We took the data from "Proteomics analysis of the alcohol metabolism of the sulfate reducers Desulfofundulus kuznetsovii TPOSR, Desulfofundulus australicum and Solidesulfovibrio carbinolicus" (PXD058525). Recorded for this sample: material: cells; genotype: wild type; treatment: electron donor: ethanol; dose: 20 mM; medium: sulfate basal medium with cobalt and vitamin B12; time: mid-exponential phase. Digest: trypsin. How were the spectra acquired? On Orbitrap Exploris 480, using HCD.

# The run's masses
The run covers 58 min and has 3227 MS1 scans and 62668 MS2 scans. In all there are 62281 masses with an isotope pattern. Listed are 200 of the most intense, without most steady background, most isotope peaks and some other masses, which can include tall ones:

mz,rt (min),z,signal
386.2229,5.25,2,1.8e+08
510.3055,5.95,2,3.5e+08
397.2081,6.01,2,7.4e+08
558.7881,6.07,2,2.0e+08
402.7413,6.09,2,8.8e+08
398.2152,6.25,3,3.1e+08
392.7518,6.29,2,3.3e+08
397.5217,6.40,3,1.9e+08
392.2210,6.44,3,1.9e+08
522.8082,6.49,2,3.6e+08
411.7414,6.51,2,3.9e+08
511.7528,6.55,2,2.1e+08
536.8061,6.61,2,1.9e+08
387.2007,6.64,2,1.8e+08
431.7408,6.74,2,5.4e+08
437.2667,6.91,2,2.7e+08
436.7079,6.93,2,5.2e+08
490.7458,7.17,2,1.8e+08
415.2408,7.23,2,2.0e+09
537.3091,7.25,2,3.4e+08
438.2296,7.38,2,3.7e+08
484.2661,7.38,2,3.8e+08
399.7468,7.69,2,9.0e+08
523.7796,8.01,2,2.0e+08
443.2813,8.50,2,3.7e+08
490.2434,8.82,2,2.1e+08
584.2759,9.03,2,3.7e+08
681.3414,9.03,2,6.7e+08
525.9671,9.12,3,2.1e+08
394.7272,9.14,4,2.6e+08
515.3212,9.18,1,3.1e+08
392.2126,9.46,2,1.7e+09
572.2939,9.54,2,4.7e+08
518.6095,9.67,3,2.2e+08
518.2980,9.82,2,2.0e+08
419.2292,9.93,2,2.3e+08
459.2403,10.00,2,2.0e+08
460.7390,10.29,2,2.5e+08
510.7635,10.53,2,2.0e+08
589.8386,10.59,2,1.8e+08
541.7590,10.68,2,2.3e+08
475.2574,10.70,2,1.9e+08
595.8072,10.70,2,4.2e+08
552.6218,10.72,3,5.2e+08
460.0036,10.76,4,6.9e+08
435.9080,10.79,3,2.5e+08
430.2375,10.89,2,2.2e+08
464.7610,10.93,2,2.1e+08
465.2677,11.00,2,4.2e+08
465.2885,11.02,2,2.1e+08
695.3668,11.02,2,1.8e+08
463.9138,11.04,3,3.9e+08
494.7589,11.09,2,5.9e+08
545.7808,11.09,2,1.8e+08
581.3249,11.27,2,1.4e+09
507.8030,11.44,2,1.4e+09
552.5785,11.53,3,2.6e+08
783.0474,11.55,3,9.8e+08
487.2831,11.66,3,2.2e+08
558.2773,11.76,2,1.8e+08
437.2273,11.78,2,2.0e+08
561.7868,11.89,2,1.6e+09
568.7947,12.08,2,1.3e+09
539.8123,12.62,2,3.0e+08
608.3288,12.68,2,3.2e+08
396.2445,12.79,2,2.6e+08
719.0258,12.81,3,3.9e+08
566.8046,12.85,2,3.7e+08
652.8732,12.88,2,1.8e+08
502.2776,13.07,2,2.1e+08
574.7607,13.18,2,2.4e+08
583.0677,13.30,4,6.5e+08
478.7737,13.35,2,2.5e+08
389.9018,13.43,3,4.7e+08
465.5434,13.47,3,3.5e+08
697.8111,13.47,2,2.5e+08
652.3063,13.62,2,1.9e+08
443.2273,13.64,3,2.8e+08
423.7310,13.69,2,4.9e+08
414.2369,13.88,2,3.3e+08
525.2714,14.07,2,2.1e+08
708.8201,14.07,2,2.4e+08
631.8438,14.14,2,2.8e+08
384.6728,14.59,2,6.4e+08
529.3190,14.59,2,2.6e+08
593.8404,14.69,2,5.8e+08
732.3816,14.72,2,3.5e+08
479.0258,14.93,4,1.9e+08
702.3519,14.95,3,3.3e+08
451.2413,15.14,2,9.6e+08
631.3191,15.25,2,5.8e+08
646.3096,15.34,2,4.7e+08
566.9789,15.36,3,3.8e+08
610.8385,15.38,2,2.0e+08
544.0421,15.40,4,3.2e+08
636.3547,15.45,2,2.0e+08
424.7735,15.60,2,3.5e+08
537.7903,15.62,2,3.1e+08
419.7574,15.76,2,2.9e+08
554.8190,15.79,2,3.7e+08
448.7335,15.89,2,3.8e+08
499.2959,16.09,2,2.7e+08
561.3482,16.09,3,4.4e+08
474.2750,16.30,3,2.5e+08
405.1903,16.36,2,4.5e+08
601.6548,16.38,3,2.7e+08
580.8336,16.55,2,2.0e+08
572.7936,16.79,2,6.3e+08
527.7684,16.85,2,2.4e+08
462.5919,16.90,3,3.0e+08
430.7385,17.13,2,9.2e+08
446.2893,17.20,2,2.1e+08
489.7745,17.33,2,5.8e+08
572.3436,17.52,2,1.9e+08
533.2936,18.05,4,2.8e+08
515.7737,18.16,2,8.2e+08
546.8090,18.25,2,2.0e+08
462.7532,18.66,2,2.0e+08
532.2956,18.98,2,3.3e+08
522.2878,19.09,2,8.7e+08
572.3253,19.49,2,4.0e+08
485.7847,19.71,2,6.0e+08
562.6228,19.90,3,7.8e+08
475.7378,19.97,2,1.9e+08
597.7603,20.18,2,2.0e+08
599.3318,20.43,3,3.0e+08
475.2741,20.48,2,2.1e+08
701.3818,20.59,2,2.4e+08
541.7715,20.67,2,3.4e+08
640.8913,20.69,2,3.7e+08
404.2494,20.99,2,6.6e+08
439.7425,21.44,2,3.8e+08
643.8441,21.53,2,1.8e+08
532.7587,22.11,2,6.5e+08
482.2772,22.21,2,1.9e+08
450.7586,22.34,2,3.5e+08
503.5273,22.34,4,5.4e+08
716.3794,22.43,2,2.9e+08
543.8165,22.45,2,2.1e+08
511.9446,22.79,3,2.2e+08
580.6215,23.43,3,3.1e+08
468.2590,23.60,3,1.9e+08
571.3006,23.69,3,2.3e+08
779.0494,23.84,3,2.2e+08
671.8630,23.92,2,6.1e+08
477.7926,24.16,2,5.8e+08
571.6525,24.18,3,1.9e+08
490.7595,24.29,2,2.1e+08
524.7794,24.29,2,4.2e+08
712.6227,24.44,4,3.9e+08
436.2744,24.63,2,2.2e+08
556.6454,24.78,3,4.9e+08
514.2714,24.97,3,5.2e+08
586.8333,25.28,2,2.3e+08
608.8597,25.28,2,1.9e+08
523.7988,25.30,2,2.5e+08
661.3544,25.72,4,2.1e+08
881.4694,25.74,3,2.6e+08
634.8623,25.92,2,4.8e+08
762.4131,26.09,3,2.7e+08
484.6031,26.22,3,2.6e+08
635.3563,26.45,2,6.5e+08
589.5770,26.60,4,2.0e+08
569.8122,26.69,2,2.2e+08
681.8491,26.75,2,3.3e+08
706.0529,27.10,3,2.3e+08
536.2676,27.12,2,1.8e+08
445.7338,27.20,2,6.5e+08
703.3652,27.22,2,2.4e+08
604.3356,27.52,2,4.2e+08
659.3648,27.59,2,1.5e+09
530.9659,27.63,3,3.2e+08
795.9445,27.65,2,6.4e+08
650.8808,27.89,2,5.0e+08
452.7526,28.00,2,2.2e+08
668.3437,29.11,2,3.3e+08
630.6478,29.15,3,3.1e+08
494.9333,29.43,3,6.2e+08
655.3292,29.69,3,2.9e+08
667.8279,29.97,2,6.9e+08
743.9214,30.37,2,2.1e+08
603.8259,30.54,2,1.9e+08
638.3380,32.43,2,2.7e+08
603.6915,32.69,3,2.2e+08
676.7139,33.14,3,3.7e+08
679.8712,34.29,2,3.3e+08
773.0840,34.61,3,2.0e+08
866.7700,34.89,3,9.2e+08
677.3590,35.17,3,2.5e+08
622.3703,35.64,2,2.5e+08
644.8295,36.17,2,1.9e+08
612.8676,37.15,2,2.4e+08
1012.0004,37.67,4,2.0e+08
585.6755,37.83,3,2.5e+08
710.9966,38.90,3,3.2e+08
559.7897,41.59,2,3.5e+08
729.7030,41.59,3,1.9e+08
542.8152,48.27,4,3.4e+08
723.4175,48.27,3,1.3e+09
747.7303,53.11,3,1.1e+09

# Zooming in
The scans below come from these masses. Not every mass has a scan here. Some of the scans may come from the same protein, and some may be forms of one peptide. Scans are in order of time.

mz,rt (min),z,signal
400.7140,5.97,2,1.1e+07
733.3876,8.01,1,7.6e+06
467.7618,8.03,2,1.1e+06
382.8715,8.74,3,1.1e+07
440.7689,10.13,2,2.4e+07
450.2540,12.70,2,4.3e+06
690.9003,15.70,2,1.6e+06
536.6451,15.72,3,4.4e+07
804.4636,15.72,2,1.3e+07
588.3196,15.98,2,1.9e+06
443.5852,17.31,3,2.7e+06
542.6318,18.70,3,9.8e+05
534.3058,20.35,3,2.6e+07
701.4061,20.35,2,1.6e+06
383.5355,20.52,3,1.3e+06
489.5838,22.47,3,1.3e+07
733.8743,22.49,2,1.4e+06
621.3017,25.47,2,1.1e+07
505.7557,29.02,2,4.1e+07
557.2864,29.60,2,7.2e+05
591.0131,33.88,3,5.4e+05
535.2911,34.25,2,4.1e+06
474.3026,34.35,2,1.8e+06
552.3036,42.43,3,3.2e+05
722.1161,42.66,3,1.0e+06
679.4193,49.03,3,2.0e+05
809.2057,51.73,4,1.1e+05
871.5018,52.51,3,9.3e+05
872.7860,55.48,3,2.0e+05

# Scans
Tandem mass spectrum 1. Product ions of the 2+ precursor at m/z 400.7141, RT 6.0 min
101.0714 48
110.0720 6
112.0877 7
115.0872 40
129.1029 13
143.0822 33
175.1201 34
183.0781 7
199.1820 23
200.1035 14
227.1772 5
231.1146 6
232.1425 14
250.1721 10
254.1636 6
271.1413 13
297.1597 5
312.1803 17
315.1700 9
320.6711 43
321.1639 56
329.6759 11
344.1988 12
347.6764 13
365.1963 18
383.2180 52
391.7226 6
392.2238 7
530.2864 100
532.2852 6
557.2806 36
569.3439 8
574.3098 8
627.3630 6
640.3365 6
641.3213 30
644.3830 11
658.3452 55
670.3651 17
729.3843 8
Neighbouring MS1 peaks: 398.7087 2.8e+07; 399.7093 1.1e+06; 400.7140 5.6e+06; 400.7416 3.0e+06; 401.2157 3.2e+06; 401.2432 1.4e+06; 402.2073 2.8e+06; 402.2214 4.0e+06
Assigned peaks: 175.1201 -> y1, 312.1803 -> y2, 383.2180 -> y3, 530.2864 -> y4, 658.3452 -> y5, 329.6759 -> y5^2, 729.3843 -> y6, 365.1963 -> y6^2, 143.0822 -> b2, 271.1413 -> b3, 641.3213 -> y5-NH3, 321.1639 -> y5-NH3^2, 115.0872 -> a2, 200.1035 -> internal AQ, 101.0714 -> imm. Q, 110.0720 -> imm. H, 112.0877 -> imm. R-NH3
Best candidate: AAQFAHR
Estimated confidence: 99%
Not ruled out: none
Source protein: (Fe-S)-binding protein (C3Y92_09480, A0A4P6HN49, Solidesulfovibrio carbinolicus)

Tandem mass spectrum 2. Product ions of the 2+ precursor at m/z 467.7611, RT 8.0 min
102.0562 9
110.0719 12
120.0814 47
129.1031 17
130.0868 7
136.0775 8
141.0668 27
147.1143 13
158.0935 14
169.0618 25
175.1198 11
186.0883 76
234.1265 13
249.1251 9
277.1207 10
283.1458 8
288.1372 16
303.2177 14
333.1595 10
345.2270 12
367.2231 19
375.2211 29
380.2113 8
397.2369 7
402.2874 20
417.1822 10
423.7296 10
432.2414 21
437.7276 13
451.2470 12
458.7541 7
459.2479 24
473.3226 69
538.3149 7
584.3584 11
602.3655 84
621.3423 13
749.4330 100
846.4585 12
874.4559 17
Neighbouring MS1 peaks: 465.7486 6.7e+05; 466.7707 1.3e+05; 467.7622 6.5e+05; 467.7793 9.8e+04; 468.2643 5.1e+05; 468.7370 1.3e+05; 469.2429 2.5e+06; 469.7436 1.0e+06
Assigned peaks: 147.1143 -> y1, 303.2177 -> y2, 402.2874 -> y3, 473.3226 -> y4, 602.3655 -> y5, 749.4330 -> y6, 375.2211 -> y6^2, 432.2414 -> y7^2, 186.0883 -> b2, 333.1595 -> b3, 129.1031 -> y1-H2O, 130.0868 -> y1-NH3, 584.3584 -> y5-H2O, 846.4585 -> y7-NH3, 423.7296 -> y7-NH3^2, 169.0618 -> b2-NH3, 158.0935 -> a2, 458.7541 -> parent-H2O^2, 459.2479 -> parent-NH3^2, 249.1251 -> internal FE-CO, 277.1207 -> internal FE, 102.0562 -> imm. E, 120.0814 -> imm. F
Best candidate: ANFEAVRK
Estimated confidence: 99%
Not ruled out: none
Source protein: Nickel ABC transporter, nickel/metallophore periplasmic binding protein (nikA, A0A4P6HMP4, Solidesulfovibrio carbinolicus)

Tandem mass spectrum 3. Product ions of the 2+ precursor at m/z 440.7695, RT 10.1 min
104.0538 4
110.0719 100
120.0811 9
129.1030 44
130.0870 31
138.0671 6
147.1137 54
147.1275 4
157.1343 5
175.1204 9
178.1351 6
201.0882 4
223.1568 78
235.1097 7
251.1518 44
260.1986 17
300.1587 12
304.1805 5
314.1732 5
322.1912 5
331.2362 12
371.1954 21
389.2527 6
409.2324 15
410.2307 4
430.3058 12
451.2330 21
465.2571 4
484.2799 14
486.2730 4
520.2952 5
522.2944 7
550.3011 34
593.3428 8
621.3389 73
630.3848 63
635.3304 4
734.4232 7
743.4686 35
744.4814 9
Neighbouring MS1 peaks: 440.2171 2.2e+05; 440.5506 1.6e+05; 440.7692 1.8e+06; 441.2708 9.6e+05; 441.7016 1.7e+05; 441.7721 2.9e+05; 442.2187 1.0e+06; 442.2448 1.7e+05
Assigned peaks: 147.1137 -> y1, 260.1986 -> y2, 331.2362 -> y3, 430.3058 -> y4, 630.3848 -> y6, 743.4686 -> y7, 251.1518 -> b2, 322.1912 -> b3, 451.2330 -> b4, 550.3011 -> b5, 621.3389 -> b6, 734.4232 -> b7, 129.1030 -> y1-H2O, 130.0870 -> y1-NH3, 304.1805 -> b3-H2O, 223.1568 -> a2, 593.3428 -> a6, 201.0882 -> internal AE, 300.1587 -> internal AEV, 314.1732 -> internal IAE, 371.1954 -> internal AEVA, 110.0719 -> imm. H
Best candidate: HIAEVAIK
Estimated confidence: 99%
Not ruled out: none
Source protein: Nucleotide sugar dehydrogenase (C3Y92_04080, A0A4V0YQI9, Solidesulfovibrio carbinolicus)

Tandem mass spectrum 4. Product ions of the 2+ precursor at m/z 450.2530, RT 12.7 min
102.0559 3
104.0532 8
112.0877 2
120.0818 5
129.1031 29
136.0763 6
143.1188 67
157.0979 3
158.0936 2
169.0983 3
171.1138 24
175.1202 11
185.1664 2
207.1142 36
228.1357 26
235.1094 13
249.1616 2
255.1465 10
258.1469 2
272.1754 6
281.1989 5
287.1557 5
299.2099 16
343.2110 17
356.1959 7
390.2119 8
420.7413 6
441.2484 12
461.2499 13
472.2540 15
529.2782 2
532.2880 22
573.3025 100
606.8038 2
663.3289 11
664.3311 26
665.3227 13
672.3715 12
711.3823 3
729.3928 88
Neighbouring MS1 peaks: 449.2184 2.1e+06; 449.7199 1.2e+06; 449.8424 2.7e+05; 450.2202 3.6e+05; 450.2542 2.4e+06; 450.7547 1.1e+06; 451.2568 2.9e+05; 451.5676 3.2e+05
Assigned peaks: 175.1202 -> y1, 272.1754 -> y2, 343.2110 -> y3, 472.2540 -> y4, 573.3025 -> y5, 287.1557 -> y5^2, 672.3715 -> y6, 729.3928 -> y7, 171.1138 -> b2, 228.1357 -> b3, 158.0936 -> y1-NH3, 255.1465 -> y2-NH3, 711.3823 -> y7-H2O, 356.1959 -> y7-H2O^2, 143.1188 -> a2, 441.2484 -> parent-H2O^2, 129.1031 -> internal GV-CO, 157.0979 -> internal GV, 169.0983 -> internal AP, 258.1469 -> internal GVT, 102.0559 -> imm. E, 112.0877 -> imm. R-NH3
Best candidate: GLGVTEAPR
Estimated confidence: 99%
Not ruled out: none
Source protein: (Fe-S)-binding protein (C3Y92_09480, A0A4P6HN49, Solidesulfovibrio carbinolicus)
Another precursor seems to contribute: SFMAAGASR, 2+, precursor 449.22. Ions: 235.1094 -> b2, 390.2119 -> y4, 461.2499 -> y5, 532.2880 -> y6, 663.3289 -> y7

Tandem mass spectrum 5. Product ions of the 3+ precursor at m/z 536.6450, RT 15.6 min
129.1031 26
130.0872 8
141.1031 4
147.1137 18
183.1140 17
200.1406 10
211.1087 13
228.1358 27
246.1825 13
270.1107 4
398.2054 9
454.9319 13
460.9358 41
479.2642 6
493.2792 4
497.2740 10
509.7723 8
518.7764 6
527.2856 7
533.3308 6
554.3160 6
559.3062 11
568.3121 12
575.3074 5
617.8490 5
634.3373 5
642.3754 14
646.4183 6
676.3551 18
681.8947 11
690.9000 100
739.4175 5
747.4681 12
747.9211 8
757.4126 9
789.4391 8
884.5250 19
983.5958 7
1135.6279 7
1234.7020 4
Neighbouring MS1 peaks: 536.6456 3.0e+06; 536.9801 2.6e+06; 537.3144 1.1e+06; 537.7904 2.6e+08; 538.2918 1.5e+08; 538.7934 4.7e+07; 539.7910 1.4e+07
Assigned peaks: 147.1137 -> y1, 246.1825 -> y2, 533.3308 -> y5, 646.4183 -> y6, 747.4681 -> y7, 884.5250 -> y8, 983.5958 -> y9, 642.3754 -> y12^2, 690.9000 -> y13^2, 460.9358 -> y13^3, 747.9211 -> y14^2, 228.1358 -> b2, 129.1031 -> y1-H2O, 130.0872 -> y1-NH3, 681.8947 -> y13-H2O^2, 211.1087 -> b2-NH3, 200.1406 -> a2, 270.1107 -> internal PGD, 398.2054 -> internal PGDK, 497.2740 -> internal PGDKV, 634.3373 -> internal PGDKVH
Best candidate: INPGDKVHTLSTVVK
Estimated confidence: 99%
Not ruled out: none
Source protein: Nucleotide sugar dehydrogenase (C3Y92_04080, A0A4V0YQI9, Solidesulfovibrio carbinolicus)

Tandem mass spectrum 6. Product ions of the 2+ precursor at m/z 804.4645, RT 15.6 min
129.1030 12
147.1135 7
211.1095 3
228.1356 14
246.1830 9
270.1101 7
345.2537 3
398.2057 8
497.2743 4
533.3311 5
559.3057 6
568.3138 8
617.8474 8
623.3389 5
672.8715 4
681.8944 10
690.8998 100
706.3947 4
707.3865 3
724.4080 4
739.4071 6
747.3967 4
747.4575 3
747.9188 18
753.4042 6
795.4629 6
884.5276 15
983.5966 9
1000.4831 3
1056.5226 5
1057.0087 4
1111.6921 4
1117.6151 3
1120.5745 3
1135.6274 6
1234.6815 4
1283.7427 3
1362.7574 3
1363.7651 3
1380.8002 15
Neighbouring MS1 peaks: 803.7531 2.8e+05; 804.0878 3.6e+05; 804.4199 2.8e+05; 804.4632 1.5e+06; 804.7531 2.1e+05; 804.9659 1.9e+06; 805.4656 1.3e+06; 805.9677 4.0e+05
Same neutral mass as scan 5, in a different charge state and at about the same time. Recurring here: scan 5's y1, y2, y5, y7, y8, y9, y13^2 and y14^2.
Assigned peaks: 147.1135 -> y1, 246.1830 -> y2, 345.2537 -> y3, 533.3311 -> y5, 747.4575 -> y7, 884.5276 -> y8, 983.5966 -> y9, 1111.6921 -> y10, 1283.7427 -> y12, 1380.8002 -> y13, 690.8998 -> y13^2, 747.9188 -> y14^2, 228.1356 -> b2, 724.4080 -> b7, 1362.7574 -> b13, 129.1030 -> y1-H2O, 1363.7651 -> y13-NH3, 681.8944 -> y13-H2O^2, 739.4071 -> y14-NH3^2, 211.1095 -> b2-NH3, 706.3947 -> b7-H2O, 707.3865 -> b7-NH3, 623.3389 -> b12-H2O^2, 672.8715 -> b13-H2O^2, 795.4629 -> parent-H2O^2, 270.1101 -> internal PGD, 398.2057 -> internal PGDK, 497.2743 -> internal PGDKV
Best candidate: INPGDKVHTLSTVVK
Estimated confidence: 99%
Not ruled out: none
Source protein: Nucleotide sugar dehydrogenase (C3Y92_04080, A0A4V0YQI9, Solidesulfovibrio carbinolicus)

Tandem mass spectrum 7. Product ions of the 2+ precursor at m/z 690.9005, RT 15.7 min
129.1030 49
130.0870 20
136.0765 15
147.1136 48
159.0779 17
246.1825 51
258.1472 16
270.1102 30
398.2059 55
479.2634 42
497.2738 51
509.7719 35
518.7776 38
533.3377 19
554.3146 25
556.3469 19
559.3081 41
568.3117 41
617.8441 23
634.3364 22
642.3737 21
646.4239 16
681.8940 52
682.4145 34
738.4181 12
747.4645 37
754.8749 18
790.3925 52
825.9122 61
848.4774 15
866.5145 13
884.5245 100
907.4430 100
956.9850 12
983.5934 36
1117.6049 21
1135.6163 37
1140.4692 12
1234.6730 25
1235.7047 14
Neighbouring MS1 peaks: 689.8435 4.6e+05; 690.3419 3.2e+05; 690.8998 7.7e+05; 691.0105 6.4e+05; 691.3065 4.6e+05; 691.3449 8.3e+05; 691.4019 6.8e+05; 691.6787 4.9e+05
Relative to scan 5, this peptide measures about 227.13 Da lighter. The two peak together, so the shorter may have broken off the longer in the ion source. The peaks in common include that scan's y1, y2, y5, y7, y8, y9 and y12^2.
Assigned peaks: 147.1136 -> y1, 246.1825 -> y2, 533.3377 -> y5, 747.4645 -> y7, 884.5245 -> y8, 983.5934 -> y9, 556.3469 -> y10^2, 642.3737 -> y12^2, 270.1102 -> b3, 398.2059 -> b4, 497.2738 -> b5, 634.3364 -> b6, 518.7776 -> b10^2, 1135.6163 -> b11, 568.3117 -> b11^2, 617.8441 -> b12^2, 129.1030 -> y1-H2O, 130.0870 -> y1-NH3, 866.5145 -> y8-H2O, 479.2634 -> b5-H2O, 509.7719 -> b10-H2O^2, 1117.6049 -> b11-H2O, 559.3081 -> b11-H2O^2, 681.8940 -> parent-H2O^2
Best candidate: PGDKVHTLSTVVK
Estimated confidence: 99%
Not ruled out: none
Source protein: Nucleotide sugar dehydrogenase (C3Y92_04080, A0A4V0YQI9, Solidesulfovibrio carbinolicus)

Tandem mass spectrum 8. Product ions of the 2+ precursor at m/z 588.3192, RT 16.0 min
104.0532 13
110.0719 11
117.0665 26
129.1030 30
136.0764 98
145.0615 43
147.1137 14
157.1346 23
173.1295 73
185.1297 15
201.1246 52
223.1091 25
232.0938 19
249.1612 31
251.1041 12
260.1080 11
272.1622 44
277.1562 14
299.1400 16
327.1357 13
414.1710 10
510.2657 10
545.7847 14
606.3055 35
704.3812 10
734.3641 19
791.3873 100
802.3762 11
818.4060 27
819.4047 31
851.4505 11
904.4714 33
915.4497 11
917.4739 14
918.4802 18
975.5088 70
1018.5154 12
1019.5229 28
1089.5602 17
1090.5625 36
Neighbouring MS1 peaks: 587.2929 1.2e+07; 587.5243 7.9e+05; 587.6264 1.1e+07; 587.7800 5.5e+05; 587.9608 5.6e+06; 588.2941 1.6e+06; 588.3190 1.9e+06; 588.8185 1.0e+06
Assigned peaks: 606.3055 -> y6, 734.3641 -> y7, 791.3873 -> y8, 904.4714 -> y9, 975.5088 -> y10, 201.1246 -> b2, 272.1622 -> b3, 173.1295 -> a2, 104.0532 -> imm. M
Best candidate: TVALGQGTAAMR
Estimated confidence: 90%
Not ruled out: none
Source protein: Type II and III secretion system protein family protein (C3Y92_04980, A0A4P6HZ31, Solidesulfovibrio carbinolicus)

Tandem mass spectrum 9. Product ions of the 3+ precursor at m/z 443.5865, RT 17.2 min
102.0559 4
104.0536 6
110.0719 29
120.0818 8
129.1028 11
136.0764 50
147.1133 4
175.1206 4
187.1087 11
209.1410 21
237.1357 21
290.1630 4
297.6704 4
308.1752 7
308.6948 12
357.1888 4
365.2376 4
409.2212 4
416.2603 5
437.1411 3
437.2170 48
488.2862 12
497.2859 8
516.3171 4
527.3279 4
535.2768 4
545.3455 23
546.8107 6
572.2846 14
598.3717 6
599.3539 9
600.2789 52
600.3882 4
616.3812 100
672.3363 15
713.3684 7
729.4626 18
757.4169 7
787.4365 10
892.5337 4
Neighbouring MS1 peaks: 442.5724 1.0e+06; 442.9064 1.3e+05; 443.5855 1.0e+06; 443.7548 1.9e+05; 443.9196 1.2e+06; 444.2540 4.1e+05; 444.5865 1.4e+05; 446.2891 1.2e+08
Assigned peaks: 147.1133 -> y1, 545.3455 -> y4, 616.3812 -> y5, 308.6948 -> y5^2, 729.4626 -> y6, 365.2376 -> y6^2, 892.5337 -> y7, 546.8107 -> y9^2, 237.1357 -> b2, 308.1752 -> b3, 437.2170 -> b4, 600.2789 -> b5, 713.3684 -> b6, 357.1888 -> b6^2, 535.2768 -> b9^2, 129.1028 -> y1-H2O, 527.3279 -> y4-H2O, 598.3717 -> y5-H2O, 599.3539 -> y5-NH3, 290.1630 -> b3-H2O, 209.1410 -> a2, 409.2212 -> a4, 572.2846 -> a5, 102.0559 -> imm. E, 110.0719 -> imm. H, 136.0764 -> imm. Y
Best candidate: HVAEYLAERLK
Estimated confidence: 99%
Not ruled out: none
Source protein: (Fe-S)-binding protein (C3Y92_09480, A0A4P6HN49, Solidesulfovibrio carbinolicus)

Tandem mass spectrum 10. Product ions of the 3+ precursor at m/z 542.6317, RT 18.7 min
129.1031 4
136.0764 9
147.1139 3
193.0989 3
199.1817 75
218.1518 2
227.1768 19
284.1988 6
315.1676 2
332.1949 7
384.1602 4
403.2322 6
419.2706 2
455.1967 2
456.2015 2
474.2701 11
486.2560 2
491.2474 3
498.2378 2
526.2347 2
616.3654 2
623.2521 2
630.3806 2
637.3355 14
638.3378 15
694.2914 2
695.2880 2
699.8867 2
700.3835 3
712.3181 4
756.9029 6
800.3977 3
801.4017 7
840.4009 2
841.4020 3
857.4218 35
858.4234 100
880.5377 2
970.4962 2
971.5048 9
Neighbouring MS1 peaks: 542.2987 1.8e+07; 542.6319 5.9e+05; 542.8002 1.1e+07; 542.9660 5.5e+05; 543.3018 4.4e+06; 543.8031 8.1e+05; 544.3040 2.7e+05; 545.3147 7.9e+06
Assigned peaks: 147.1139 -> y1, 630.3806 -> y6, 880.5377 -> y8, 699.8867 -> y13^2, 756.9029 -> y14^2, 129.1031 -> y1-H2O, 315.1676 -> a3, 700.3835 -> y13^2 isotope
Best candidate: INDSMGKHIAEVAIK
Estimated confidence: 90%
Not ruled out: none
Source protein: Nucleotide sugar dehydrogenase (C3Y92_04080, A0A4V0YQI9, Solidesulfovibrio carbinolicus)
Another precursor seems to contribute: LIGYYAANAK, 2+, precursor 542.30. Ions: 218.1518 -> y2, 227.1768 -> b2, 284.1988 -> b3, 332.1949 -> y3, 403.2322 -> y4, 474.2701 -> y5, 637.3355 -> y6, 800.3977 -> y7, 857.4218 -> y8

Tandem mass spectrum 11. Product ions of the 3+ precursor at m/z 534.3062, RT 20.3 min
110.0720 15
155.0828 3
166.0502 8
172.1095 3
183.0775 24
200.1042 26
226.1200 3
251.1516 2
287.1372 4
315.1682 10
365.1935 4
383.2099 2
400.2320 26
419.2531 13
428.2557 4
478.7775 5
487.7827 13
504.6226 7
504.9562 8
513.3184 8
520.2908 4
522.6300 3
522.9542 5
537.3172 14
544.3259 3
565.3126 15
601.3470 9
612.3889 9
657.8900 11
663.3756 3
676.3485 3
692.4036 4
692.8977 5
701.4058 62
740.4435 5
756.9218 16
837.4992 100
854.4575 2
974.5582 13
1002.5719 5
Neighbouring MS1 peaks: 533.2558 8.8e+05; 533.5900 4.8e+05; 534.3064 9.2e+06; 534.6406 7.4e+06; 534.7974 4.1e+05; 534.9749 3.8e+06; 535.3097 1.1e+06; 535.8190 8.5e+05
Assigned peaks: 400.2320 -> y4, 513.3184 -> y5, 612.3889 -> y6, 740.4435 -> y7, 837.4992 -> y8, 419.2531 -> y8^2, 974.5582 -> y9, 487.7827 -> y9^2, 544.3259 -> y10^2, 657.8900 -> y12^2, 701.4058 -> y13^2, 200.1042 -> b2, 287.1372 -> b3, 601.3470 -> b11^2, 383.2099 -> y4-NH3, 692.4036 -> y13-H2O^2, 692.8977 -> y13-NH3^2, 756.9218 -> y14-NH3^2, 183.0775 -> b2-NH3, 172.1095 -> a2, 226.1200 -> internal PQ, 251.1516 -> internal LH, 315.1682 -> internal SLN, 365.1935 -> internal NLH, 428.2557 -> internal SLNL, 110.0720 -> imm. H
Best candidate: AQSLNLHPQVIPAGR
Estimated confidence: 99%
Not ruled out: none
Source protein: Nucleotide sugar dehydrogenase (C3Y92_04080, A0A4V0YQI9, Solidesulfovibrio carbinolicus)

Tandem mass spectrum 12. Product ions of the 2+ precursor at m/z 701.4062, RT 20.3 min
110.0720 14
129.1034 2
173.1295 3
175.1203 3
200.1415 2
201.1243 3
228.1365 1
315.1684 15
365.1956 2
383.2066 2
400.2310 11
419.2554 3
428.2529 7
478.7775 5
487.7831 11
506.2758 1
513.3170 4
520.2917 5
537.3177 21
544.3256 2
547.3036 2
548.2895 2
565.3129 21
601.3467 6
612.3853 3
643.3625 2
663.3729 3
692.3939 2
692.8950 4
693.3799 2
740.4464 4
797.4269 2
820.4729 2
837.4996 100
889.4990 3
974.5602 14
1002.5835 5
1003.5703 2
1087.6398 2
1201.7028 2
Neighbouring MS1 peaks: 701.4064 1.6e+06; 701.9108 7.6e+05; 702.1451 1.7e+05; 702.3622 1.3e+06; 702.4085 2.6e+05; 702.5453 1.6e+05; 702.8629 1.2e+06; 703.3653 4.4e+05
Compared with scan 11, this peptide measures about 199.10 Da lighter. The two peak together, so the shorter may have broken off the longer in the ion source. The peaks in common include scan 11's y5, y6, y7, y8, y8^2, y9, y9^2 and y10^2.
Assigned peaks: 175.1203 -> y1, 400.2310 -> y4, 513.3170 -> y5, 612.3853 -> y6, 740.4464 -> y7, 837.4996 -> y8, 419.2554 -> y8^2, 974.5602 -> y9, 487.7831 -> y9^2, 1087.6398 -> y10, 544.3256 -> y10^2, 601.3467 -> y11^2, 201.1243 -> b2, 315.1684 -> b3, 428.2529 -> b4, 565.3129 -> b5, 889.4990 -> b8, 1002.5835 -> b9, 383.2066 -> y4-NH3, 820.4729 -> y8-NH3, 547.3036 -> b5-H2O, 548.2895 -> b5-NH3, 173.1295 -> a2, 537.3177 -> a5, 692.3939 -> parent-H2O^2, 692.8950 -> parent-NH3^2, 200.1415 -> internal LN-CO, 228.1365 -> internal LN, 365.1956 -> internal NLH, 110.0720 -> imm. H
Best candidate: SLNLHPQVIPAGR
Estimated confidence: 99%
Not ruled out: none
Source protein: Nucleotide sugar dehydrogenase (C3Y92_04080, A0A4V0YQI9, Solidesulfovibrio carbinolicus)

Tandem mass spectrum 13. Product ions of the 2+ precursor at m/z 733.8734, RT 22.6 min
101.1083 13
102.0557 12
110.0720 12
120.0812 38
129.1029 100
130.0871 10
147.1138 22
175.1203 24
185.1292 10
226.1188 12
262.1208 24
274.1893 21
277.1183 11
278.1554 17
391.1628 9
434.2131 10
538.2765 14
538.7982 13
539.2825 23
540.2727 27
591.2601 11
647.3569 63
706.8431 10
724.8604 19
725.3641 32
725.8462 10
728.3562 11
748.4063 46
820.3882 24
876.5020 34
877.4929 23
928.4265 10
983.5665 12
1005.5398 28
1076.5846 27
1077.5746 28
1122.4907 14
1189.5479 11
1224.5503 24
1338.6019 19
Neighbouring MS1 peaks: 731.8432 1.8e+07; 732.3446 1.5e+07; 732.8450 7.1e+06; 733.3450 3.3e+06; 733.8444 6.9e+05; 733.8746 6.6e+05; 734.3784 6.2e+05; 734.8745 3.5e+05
Assigned peaks: 175.1203 -> y1, 274.1893 -> y2, 647.3569 -> y5, 748.4063 -> y6, 876.5020 -> y7, 1005.5398 -> y8, 1076.5846 -> y9, 538.7982 -> y9^2, 262.1208 -> b3, 391.1628 -> b4, 820.3882 -> b8, 724.8604 -> parent-H2O^2, 725.3641 -> parent-NH3^2, 277.1183 -> internal FE, 101.1083 -> imm. K, 102.0557 -> imm. E, 120.0812 -> imm. F
Best candidate: GGFEAEKTPFEVR
Estimated confidence: 99%
Not ruled out: none
Source protein: (Fe-S)-binding protein (C3Y92_09480, A0A4P6HN49, Solidesulfovibrio carbinolicus)

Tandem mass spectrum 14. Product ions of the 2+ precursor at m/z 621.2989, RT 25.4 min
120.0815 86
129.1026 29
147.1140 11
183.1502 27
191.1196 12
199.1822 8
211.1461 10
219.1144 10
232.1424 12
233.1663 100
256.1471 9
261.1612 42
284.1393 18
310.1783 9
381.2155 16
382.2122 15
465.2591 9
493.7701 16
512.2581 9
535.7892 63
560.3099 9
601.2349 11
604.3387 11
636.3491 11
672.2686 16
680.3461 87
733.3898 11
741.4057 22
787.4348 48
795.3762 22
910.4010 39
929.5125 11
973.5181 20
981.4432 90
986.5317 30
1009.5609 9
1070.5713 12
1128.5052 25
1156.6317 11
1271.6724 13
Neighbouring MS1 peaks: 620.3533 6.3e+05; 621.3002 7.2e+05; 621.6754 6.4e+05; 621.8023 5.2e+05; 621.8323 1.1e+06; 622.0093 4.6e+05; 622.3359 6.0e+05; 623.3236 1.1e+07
Assigned peaks: 147.1140 -> y1, 310.1783 -> y2, 381.2155 -> y3, 512.2581 -> y4, 680.3461 -> y6, 795.3762 -> y7, 910.4010 -> y8, 981.4432 -> y9, 1128.5052 -> y10, 261.1612 -> b2, 129.1026 -> y1-H2O, 233.1663 -> a2, 191.1196 -> internal FA-CO, 219.1144 -> internal FA, 120.0815 -> imm. F
Best candidate: LFADDPAMAYK
Estimated confidence: 99%
Not ruled out: none
Source protein: (Fe-S)-binding protein (C3Y92_09480, A0A4P6HN49, Solidesulfovibrio carbinolicus)
Another precursor seems to contribute: ATPWGAVAVAGDK, 2+, precursor 621.83. Ions: 560.3099 -> y6, 787.4348 -> y9, 973.5181 -> y10, 1070.5713 -> y11

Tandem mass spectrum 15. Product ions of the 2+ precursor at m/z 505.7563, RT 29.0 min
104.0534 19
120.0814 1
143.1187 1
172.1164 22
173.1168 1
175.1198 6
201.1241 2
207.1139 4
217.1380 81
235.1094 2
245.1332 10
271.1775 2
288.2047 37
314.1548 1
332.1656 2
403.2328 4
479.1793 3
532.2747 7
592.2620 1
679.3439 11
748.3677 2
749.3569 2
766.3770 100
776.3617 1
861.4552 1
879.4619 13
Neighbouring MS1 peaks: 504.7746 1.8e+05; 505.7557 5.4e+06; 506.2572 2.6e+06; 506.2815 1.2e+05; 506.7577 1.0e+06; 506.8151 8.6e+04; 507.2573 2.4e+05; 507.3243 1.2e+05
Assigned peaks: 175.1198 -> y1, 288.2047 -> y2, 403.2328 -> y3, 532.2747 -> y4, 679.3439 -> y5, 766.3770 -> y6, 879.4619 -> y7, 245.1332 -> b2, 332.1656 -> b3, 271.1775 -> y2-NH3, 748.3677 -> y6-H2O, 749.3569 -> y6-NH3, 861.4552 -> y7-H2O, 314.1548 -> b3-H2O, 217.1380 -> a2, 201.1241 -> internal IS, 207.1139 -> internal SF-CO, 235.1094 -> internal SF, 479.1793 -> internal SFED, 104.0534 -> imm. M, 120.0814 -> imm. F
Best candidate: MISFEDIR
Estimated confidence: 99%
Not ruled out: none
Source protein: Nucleotide sugar dehydrogenase (C3Y92_04080, A0A4V0YQI9, Solidesulfovibrio carbinolicus)

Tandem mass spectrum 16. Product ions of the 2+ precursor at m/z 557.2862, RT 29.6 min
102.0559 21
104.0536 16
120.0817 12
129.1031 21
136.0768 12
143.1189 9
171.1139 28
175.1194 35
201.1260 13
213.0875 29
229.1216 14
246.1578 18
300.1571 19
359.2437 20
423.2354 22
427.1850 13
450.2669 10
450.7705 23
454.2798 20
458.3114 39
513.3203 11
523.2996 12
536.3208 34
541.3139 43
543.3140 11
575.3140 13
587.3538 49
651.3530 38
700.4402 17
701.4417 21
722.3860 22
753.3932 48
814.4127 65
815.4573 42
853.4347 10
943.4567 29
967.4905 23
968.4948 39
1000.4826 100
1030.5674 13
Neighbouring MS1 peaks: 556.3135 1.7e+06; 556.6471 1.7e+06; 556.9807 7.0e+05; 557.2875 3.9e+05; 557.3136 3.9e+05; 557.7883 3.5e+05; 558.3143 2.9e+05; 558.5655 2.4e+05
Assigned peaks: 175.1194 -> y1, 423.2354 -> y3, 536.3208 -> y4, 651.3530 -> y5, 814.4127 -> y6, 943.4567 -> y7, 1000.4826 -> y8, 171.1139 -> b2, 300.1571 -> b3, 143.1189 -> a2, 102.0559 -> imm. E, 120.0817 -> imm. F, 136.0768 -> imm. Y
Best candidate: LGEYDLFTR
Estimated confidence: 99%
Not ruled out: none
Source protein: Nickel ABC transporter, nickel/metallophore periplasmic binding protein (nikA, A0A4P6HMP4, Solidesulfovibrio carbinolicus)
Another precursor seems to contribute: RSPLSPDVDLEVLAR, 3+, precursor 556.31. Ions: 246.1578 -> y2, 359.2437 -> y3, 454.2798 -> b4, 458.3114 -> y4, 541.3139 -> b5, 587.3538 -> y5, 700.4402 -> y6, 753.3932 -> b7, 967.4905 -> b9

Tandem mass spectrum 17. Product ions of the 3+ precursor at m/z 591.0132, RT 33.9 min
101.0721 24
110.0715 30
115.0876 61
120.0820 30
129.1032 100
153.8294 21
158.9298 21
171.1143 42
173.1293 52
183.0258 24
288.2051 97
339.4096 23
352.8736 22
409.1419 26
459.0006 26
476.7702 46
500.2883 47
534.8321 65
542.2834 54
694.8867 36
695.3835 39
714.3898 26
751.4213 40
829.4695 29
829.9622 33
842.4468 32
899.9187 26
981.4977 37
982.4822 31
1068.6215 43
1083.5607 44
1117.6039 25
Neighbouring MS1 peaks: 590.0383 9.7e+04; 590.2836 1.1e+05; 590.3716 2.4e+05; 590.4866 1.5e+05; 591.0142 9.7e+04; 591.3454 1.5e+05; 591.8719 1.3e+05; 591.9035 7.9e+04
Assigned peaks: 288.2051 -> y2, 500.2883 -> y4, 842.4468 -> y7, 1117.6039 -> y9, 694.8867 -> y12^2, 751.4213 -> y13^2, 829.4695 -> y15^2, 171.1143 -> b2, 695.3835 -> y6-H2O, 476.7702 -> y8-H2O^2, 120.0820 -> imm. F
Best candidate: IGVLGLTFKENVPDLR
Estimated confidence: 99%
Not ruled out: none
Source protein: Nucleotide sugar dehydrogenase (C3Y92_04080, A0A4V0YQI9, Solidesulfovibrio carbinolicus)

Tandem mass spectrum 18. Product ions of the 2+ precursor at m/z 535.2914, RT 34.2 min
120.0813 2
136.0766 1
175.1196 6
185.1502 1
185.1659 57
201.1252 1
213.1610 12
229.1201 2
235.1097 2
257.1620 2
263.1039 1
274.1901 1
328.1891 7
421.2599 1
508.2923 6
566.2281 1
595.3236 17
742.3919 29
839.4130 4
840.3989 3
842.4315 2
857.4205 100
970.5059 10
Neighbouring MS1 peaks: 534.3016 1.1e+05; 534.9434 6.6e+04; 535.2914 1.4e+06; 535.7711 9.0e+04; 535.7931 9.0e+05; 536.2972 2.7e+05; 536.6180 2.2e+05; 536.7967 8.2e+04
Assigned peaks: 175.1196 -> y1, 274.1901 -> y2, 421.2599 -> y3, 508.2923 -> y4, 595.3236 -> y5, 742.3919 -> y6, 857.4205 -> y7, 970.5059 -> y8, 213.1610 -> b2, 328.1891 -> b3, 257.1620 -> y2-NH3, 839.4130 -> y7-H2O, 840.3989 -> y7-NH3, 185.1659 -> a2, 201.1252 -> internal ID-CO, 229.1201 -> internal ID, 235.1097 -> internal FS, 263.1039 -> internal DF, 120.0813 -> imm. F
Best candidate: VIDFSSFVR
Estimated confidence: 99%
Not ruled out: none
Source protein: (Fe-S)-binding protein (C3Y92_09480, A0A4P6HN49, Solidesulfovibrio carbinolicus)

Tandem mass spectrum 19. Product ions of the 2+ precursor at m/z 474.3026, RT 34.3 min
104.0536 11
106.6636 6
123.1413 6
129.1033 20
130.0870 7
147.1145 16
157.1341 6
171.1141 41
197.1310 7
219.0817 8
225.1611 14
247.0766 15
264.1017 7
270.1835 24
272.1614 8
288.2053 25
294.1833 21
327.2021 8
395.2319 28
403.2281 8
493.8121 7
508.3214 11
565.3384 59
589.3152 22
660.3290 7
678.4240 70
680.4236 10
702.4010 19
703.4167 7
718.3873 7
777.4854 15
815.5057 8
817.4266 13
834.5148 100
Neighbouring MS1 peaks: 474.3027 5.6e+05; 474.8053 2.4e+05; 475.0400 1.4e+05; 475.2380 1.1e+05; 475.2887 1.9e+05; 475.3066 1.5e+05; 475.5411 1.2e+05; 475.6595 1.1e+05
Assigned peaks: 147.1145 -> y1, 294.1833 -> y2, 395.2319 -> y3, 508.3214 -> y4, 565.3384 -> y5, 678.4240 -> y6, 777.4854 -> y7, 834.5148 -> y8, 171.1141 -> b2, 270.1835 -> b3, 129.1033 -> y1-H2O, 130.0870 -> y1-NH3, 272.1614 -> internal GLT
Best candidate: IGVLGLTFK
Estimated confidence: 99%
Not ruled out: none
Source protein: Nucleotide sugar dehydrogenase (C3Y92_04080, A0A4V0YQI9, Solidesulfovibrio carbinolicus)

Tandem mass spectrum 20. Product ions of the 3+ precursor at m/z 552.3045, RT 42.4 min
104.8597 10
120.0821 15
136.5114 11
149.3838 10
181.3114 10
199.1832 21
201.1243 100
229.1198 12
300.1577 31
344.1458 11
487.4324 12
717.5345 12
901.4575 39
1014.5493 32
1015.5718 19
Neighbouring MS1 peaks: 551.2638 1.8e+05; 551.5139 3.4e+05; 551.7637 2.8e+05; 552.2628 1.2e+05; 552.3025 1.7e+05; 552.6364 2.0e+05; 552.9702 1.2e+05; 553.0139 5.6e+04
Assigned peaks: 901.4575 -> y8, 1014.5493 -> y9, 229.1198 -> b2, 344.1458 -> b3, 201.1243 -> a2, 300.1577 -> internal LDA, 120.0821 -> imm. F
Best candidate: DLDALIIAVNHDAFK
Estimated confidence: 90%
Not ruled out: none
Source protein: Nucleotide sugar dehydrogenase (C3Y92_04080, A0A4V0YQI9, Solidesulfovibrio carbinolicus)

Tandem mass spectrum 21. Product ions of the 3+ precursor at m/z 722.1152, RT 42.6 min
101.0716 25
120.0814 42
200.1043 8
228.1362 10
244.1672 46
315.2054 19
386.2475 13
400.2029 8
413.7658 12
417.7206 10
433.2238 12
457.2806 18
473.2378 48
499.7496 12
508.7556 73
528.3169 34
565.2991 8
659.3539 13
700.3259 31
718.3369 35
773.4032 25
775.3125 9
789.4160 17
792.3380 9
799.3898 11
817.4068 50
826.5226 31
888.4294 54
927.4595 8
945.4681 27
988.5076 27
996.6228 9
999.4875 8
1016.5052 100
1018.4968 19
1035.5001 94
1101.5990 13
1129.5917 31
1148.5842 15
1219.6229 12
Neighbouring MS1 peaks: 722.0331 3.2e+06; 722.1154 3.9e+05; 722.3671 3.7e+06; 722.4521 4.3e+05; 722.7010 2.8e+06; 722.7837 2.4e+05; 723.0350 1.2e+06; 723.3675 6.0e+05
Assigned peaks: 826.5226 -> y8, 413.7658 -> y8^2, 996.6228 -> y10, 528.3169 -> y5-NH3
Best candidate: KAPVAVIGLGYVGLPLAVSLAR
Estimated confidence: 60%
Not ruled out: none
Source protein: Nucleotide sugar dehydrogenase (C3Y92_04080, A0A4V0YQI9, Solidesulfovibrio carbinolicus), if the peptide is right
Another precursor seems to contribute: EFRPGMVQAIFDNMAAAAPK, 3+, precursor 722.03. Ions: 244.1672 -> y2, 315.2054 -> y3, 457.2806 -> y5, 659.3539 -> y7, 718.3369 -> b6, 817.4068 -> b7, 888.4294 -> y9, 1016.5052 -> b9, 1148.5842 -> y11

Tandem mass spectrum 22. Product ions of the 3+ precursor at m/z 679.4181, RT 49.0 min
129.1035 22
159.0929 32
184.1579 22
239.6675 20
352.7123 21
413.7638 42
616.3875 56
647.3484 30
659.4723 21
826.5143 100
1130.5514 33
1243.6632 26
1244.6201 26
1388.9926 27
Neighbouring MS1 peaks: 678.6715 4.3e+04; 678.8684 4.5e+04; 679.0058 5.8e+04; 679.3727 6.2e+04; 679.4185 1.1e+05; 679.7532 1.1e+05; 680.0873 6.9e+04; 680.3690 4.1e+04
Assigned peaks: 616.3875 -> y6, 826.5143 -> y8, 413.7638 -> y8^2
Best candidate: APVAVIGLGYVGLPLAVSLAR
Estimated confidence: 60%
Not ruled out: none
Source protein: Nucleotide sugar dehydrogenase (C3Y92_04080, A0A4V0YQI9, Solidesulfovibrio carbinolicus), if the peptide is right

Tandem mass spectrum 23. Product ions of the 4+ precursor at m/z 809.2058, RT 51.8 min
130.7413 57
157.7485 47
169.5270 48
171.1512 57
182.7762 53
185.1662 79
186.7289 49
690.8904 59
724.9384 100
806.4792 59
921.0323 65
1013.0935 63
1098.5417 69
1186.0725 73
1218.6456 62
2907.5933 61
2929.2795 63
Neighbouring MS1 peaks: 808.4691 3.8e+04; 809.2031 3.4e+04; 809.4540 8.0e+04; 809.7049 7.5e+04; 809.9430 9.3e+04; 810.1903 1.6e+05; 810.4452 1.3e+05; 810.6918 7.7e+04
Assigned peaks: 724.9384 -> y15^2, 806.4792 -> y16^2, 2907.5933 -> y28, 171.1512 -> a2
Best candidate: VVAGQTPEVTDLLADLYGAVVTAGIHKAPSIK
Estimated confidence: 30%
Not ruled out: none
Source protein: Nucleotide sugar dehydrogenase (C3Y92_04080, A0A4V0YQI9, Solidesulfovibrio carbinolicus), if the peptide is right

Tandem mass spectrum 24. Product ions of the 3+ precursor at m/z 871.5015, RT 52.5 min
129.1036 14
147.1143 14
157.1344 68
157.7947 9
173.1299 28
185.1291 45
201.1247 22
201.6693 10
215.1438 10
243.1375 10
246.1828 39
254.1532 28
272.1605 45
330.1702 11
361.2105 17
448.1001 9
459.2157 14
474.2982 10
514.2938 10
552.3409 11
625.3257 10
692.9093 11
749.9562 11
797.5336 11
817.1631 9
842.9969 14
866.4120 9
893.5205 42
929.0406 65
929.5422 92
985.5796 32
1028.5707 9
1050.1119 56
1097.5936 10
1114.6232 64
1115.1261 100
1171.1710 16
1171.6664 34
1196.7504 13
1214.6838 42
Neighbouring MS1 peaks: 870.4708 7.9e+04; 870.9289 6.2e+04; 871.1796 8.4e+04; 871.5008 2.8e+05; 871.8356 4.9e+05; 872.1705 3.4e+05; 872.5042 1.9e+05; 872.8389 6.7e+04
Assigned peaks: 147.1143 -> y1, 246.1828 -> y2, 361.2105 -> y3, 474.2982 -> y4, 749.9562 -> y13^2, 842.9969 -> y14^2, 893.5205 -> y15^2, 929.0406 -> y16^2, 985.5796 -> y17^2, 1050.1119 -> y18^2, 1114.6232 -> y19^2, 1171.1710 -> y20^2, 1214.6838 -> y21^2, 185.1291 -> b2, 272.1605 -> b3, 514.2938 -> b5, 129.1036 -> y1-H2O, 254.1532 -> b3-H2O, 625.3257 -> b6-H2O, 157.1344 -> a2, 173.1299 -> internal LS-CO, 201.1247 -> internal LS, 243.1375 -> internal LE, 330.1702 -> internal SLE, 552.3409 -> internal PILID, 929.5422 -> y16^2 isotope, 1115.1261 -> y19^2 isotope, 1171.6664 -> y20^2 isotope
Best candidate: ALSLEELATWFRPTVTPILIDVK
Estimated confidence: 99%
Not ruled out: none
Source protein: Nucleotide sugar dehydrogenase (C3Y92_04080, A0A4V0YQI9, Solidesulfovibrio carbinolicus)

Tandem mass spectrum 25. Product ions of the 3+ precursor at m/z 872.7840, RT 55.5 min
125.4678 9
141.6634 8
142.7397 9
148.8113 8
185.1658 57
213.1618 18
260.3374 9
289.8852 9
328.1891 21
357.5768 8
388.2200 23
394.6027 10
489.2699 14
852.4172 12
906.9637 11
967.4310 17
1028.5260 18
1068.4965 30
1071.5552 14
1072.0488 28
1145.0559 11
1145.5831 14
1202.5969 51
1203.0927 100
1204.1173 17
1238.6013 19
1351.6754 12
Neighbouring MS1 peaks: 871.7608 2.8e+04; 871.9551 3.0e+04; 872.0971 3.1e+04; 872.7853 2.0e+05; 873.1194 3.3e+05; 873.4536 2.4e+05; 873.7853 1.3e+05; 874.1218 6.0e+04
Assigned peaks: 388.2200 -> y4, 489.2699 -> y5, 852.4172 -> y8, 967.4310 -> y9, 1068.4965 -> y10, 1238.6013 -> y12, 1351.6754 -> y13, 1071.5552 -> y20^2, 1202.5969 -> y22^2, 213.1618 -> b2, 328.1891 -> b3, 185.1658 -> a2, 1072.0488 -> y20^2 isotope, 1203.0927 -> y22^2 isotope
Best candidate: VIDFSSFVRDVLGITDESFTGPSK
Estimated confidence: 90%
Not ruled out: none
Source protein: (Fe-S)-binding protein (C3Y92_09480, A0A4P6HN49, Solidesulfovibrio carbinolicus)

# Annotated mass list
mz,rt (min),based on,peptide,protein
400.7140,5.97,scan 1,AAQFAHR,(Fe-S)-binding protein (A0A4P6HN49)
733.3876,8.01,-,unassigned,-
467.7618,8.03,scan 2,ANFEAVRK,nikA
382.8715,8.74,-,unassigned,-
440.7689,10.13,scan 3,HIAEVAIK,Nucleotide sugar dehydrogenase (A0A4V0YQI9)
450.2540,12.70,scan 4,GLGVTEAPR,(Fe-S)-binding protein (A0A4P6HN49)
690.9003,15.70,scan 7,PGDKVHTLSTVVK,Nucleotide sugar dehydrogenase (A0A4V0YQI9)
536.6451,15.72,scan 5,INPGDKVHTLSTVVK,Nucleotide sugar dehydrogenase (A0A4V0YQI9)
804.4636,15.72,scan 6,INPGDKVHTLSTVVK,Nucleotide sugar dehydrogenase (A0A4V0YQI9)
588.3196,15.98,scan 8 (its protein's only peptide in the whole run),TVALGQGTAAMR,Type II and III secretion system protein family protein (A0A4P6HZ31) (rests on one peptide)
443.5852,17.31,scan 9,HVAEYLAERLK,(Fe-S)-binding protein (A0A4P6HN49)
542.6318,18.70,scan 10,INDSMGKHIAEVAIK,Nucleotide sugar dehydrogenase (A0A4V0YQI9)
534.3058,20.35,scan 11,AQSLNLHPQVIPAGR,Nucleotide sugar dehydrogenase (A0A4V0YQI9)
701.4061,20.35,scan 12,SLNLHPQVIPAGR,Nucleotide sugar dehydrogenase (A0A4V0YQI9)
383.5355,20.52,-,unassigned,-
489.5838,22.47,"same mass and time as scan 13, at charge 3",GGFEAEKTPFEVR,(Fe-S)-binding protein (A0A4P6HN49)
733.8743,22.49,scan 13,GGFEAEKTPFEVR,(Fe-S)-binding protein (A0A4P6HN49)
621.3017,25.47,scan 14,LFADDPAMAYK,(Fe-S)-binding protein (A0A4P6HN49)
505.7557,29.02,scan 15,MISFEDIR,Nucleotide sugar dehydrogenase (A0A4V0YQI9)
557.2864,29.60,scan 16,LGEYDLFTR,nikA
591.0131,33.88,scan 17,IGVLGLTFKENVPDLR,Nucleotide sugar dehydrogenase (A0A4V0YQI9)
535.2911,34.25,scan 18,VIDFSSFVR,(Fe-S)-binding protein (A0A4P6HN49)
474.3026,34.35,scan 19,IGVLGLTFK,Nucleotide sugar dehydrogenase (A0A4V0YQI9)
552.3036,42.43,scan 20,DLDALIIAVNHDAFK,Nucleotide sugar dehydrogenase (A0A4V0YQI9)
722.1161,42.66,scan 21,KAPVAVIGLGYVGLPLAVSLAR (uncertain),"Nucleotide sugar dehydrogenase (A0A4V0YQI9), if the peptide is right"
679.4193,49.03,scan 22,APVAVIGLGYVGLPLAVSLAR (uncertain),"Nucleotide sugar dehydrogenase (A0A4V0YQI9), if the peptide is right"
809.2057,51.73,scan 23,VVAGQTPEVTDLLADLYGAVVTAGIHKAPSIK (only a guess),"Nucleotide sugar dehydrogenase (A0A4V0YQI9), if the peptide is right"
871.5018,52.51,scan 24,ALSLEELATWFRPTVTPILIDVK,Nucleotide sugar dehydrogenase (A0A4V0YQI9)
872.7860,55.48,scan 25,VIDFSSFVRDVLGITDESFTGPSK,(Fe-S)-binding protein (A0A4P6HN49)

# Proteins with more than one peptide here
- Scans 1, 4, 9, 13, 14, 18 and 25: 7 peptides of (Fe-S)-binding protein (C3Y92_09480, A0A4P6HN49, Solidesulfovibrio carbinolicus). These scans cover residues 566-607, 620-628 and 694-717 of its 719 residues.
- Scans 2 and 16: 2 peptides of Nickel ABC transporter, nickel/metallophore periplasmic binding protein (nikA, A0A4P6HMP4, Solidesulfovibrio carbinolicus). These scans cover residues 108-115 and 195-203 of its 527 residues.
- Scans 3, 5, 6, 7, 10, 11, 12, 15, 17, 19, 20 and 24: 11 peptides of Nucleotide sugar dehydrogenase (C3Y92_04080, A0A4V0YQI9, Solidesulfovibrio carbinolicus). These scans cover residues 1-8, 160-174, 277-291, 293-307, 321-336 and 382-419 of its 437 residues. Scans 21, 22 and 23 may belong here too.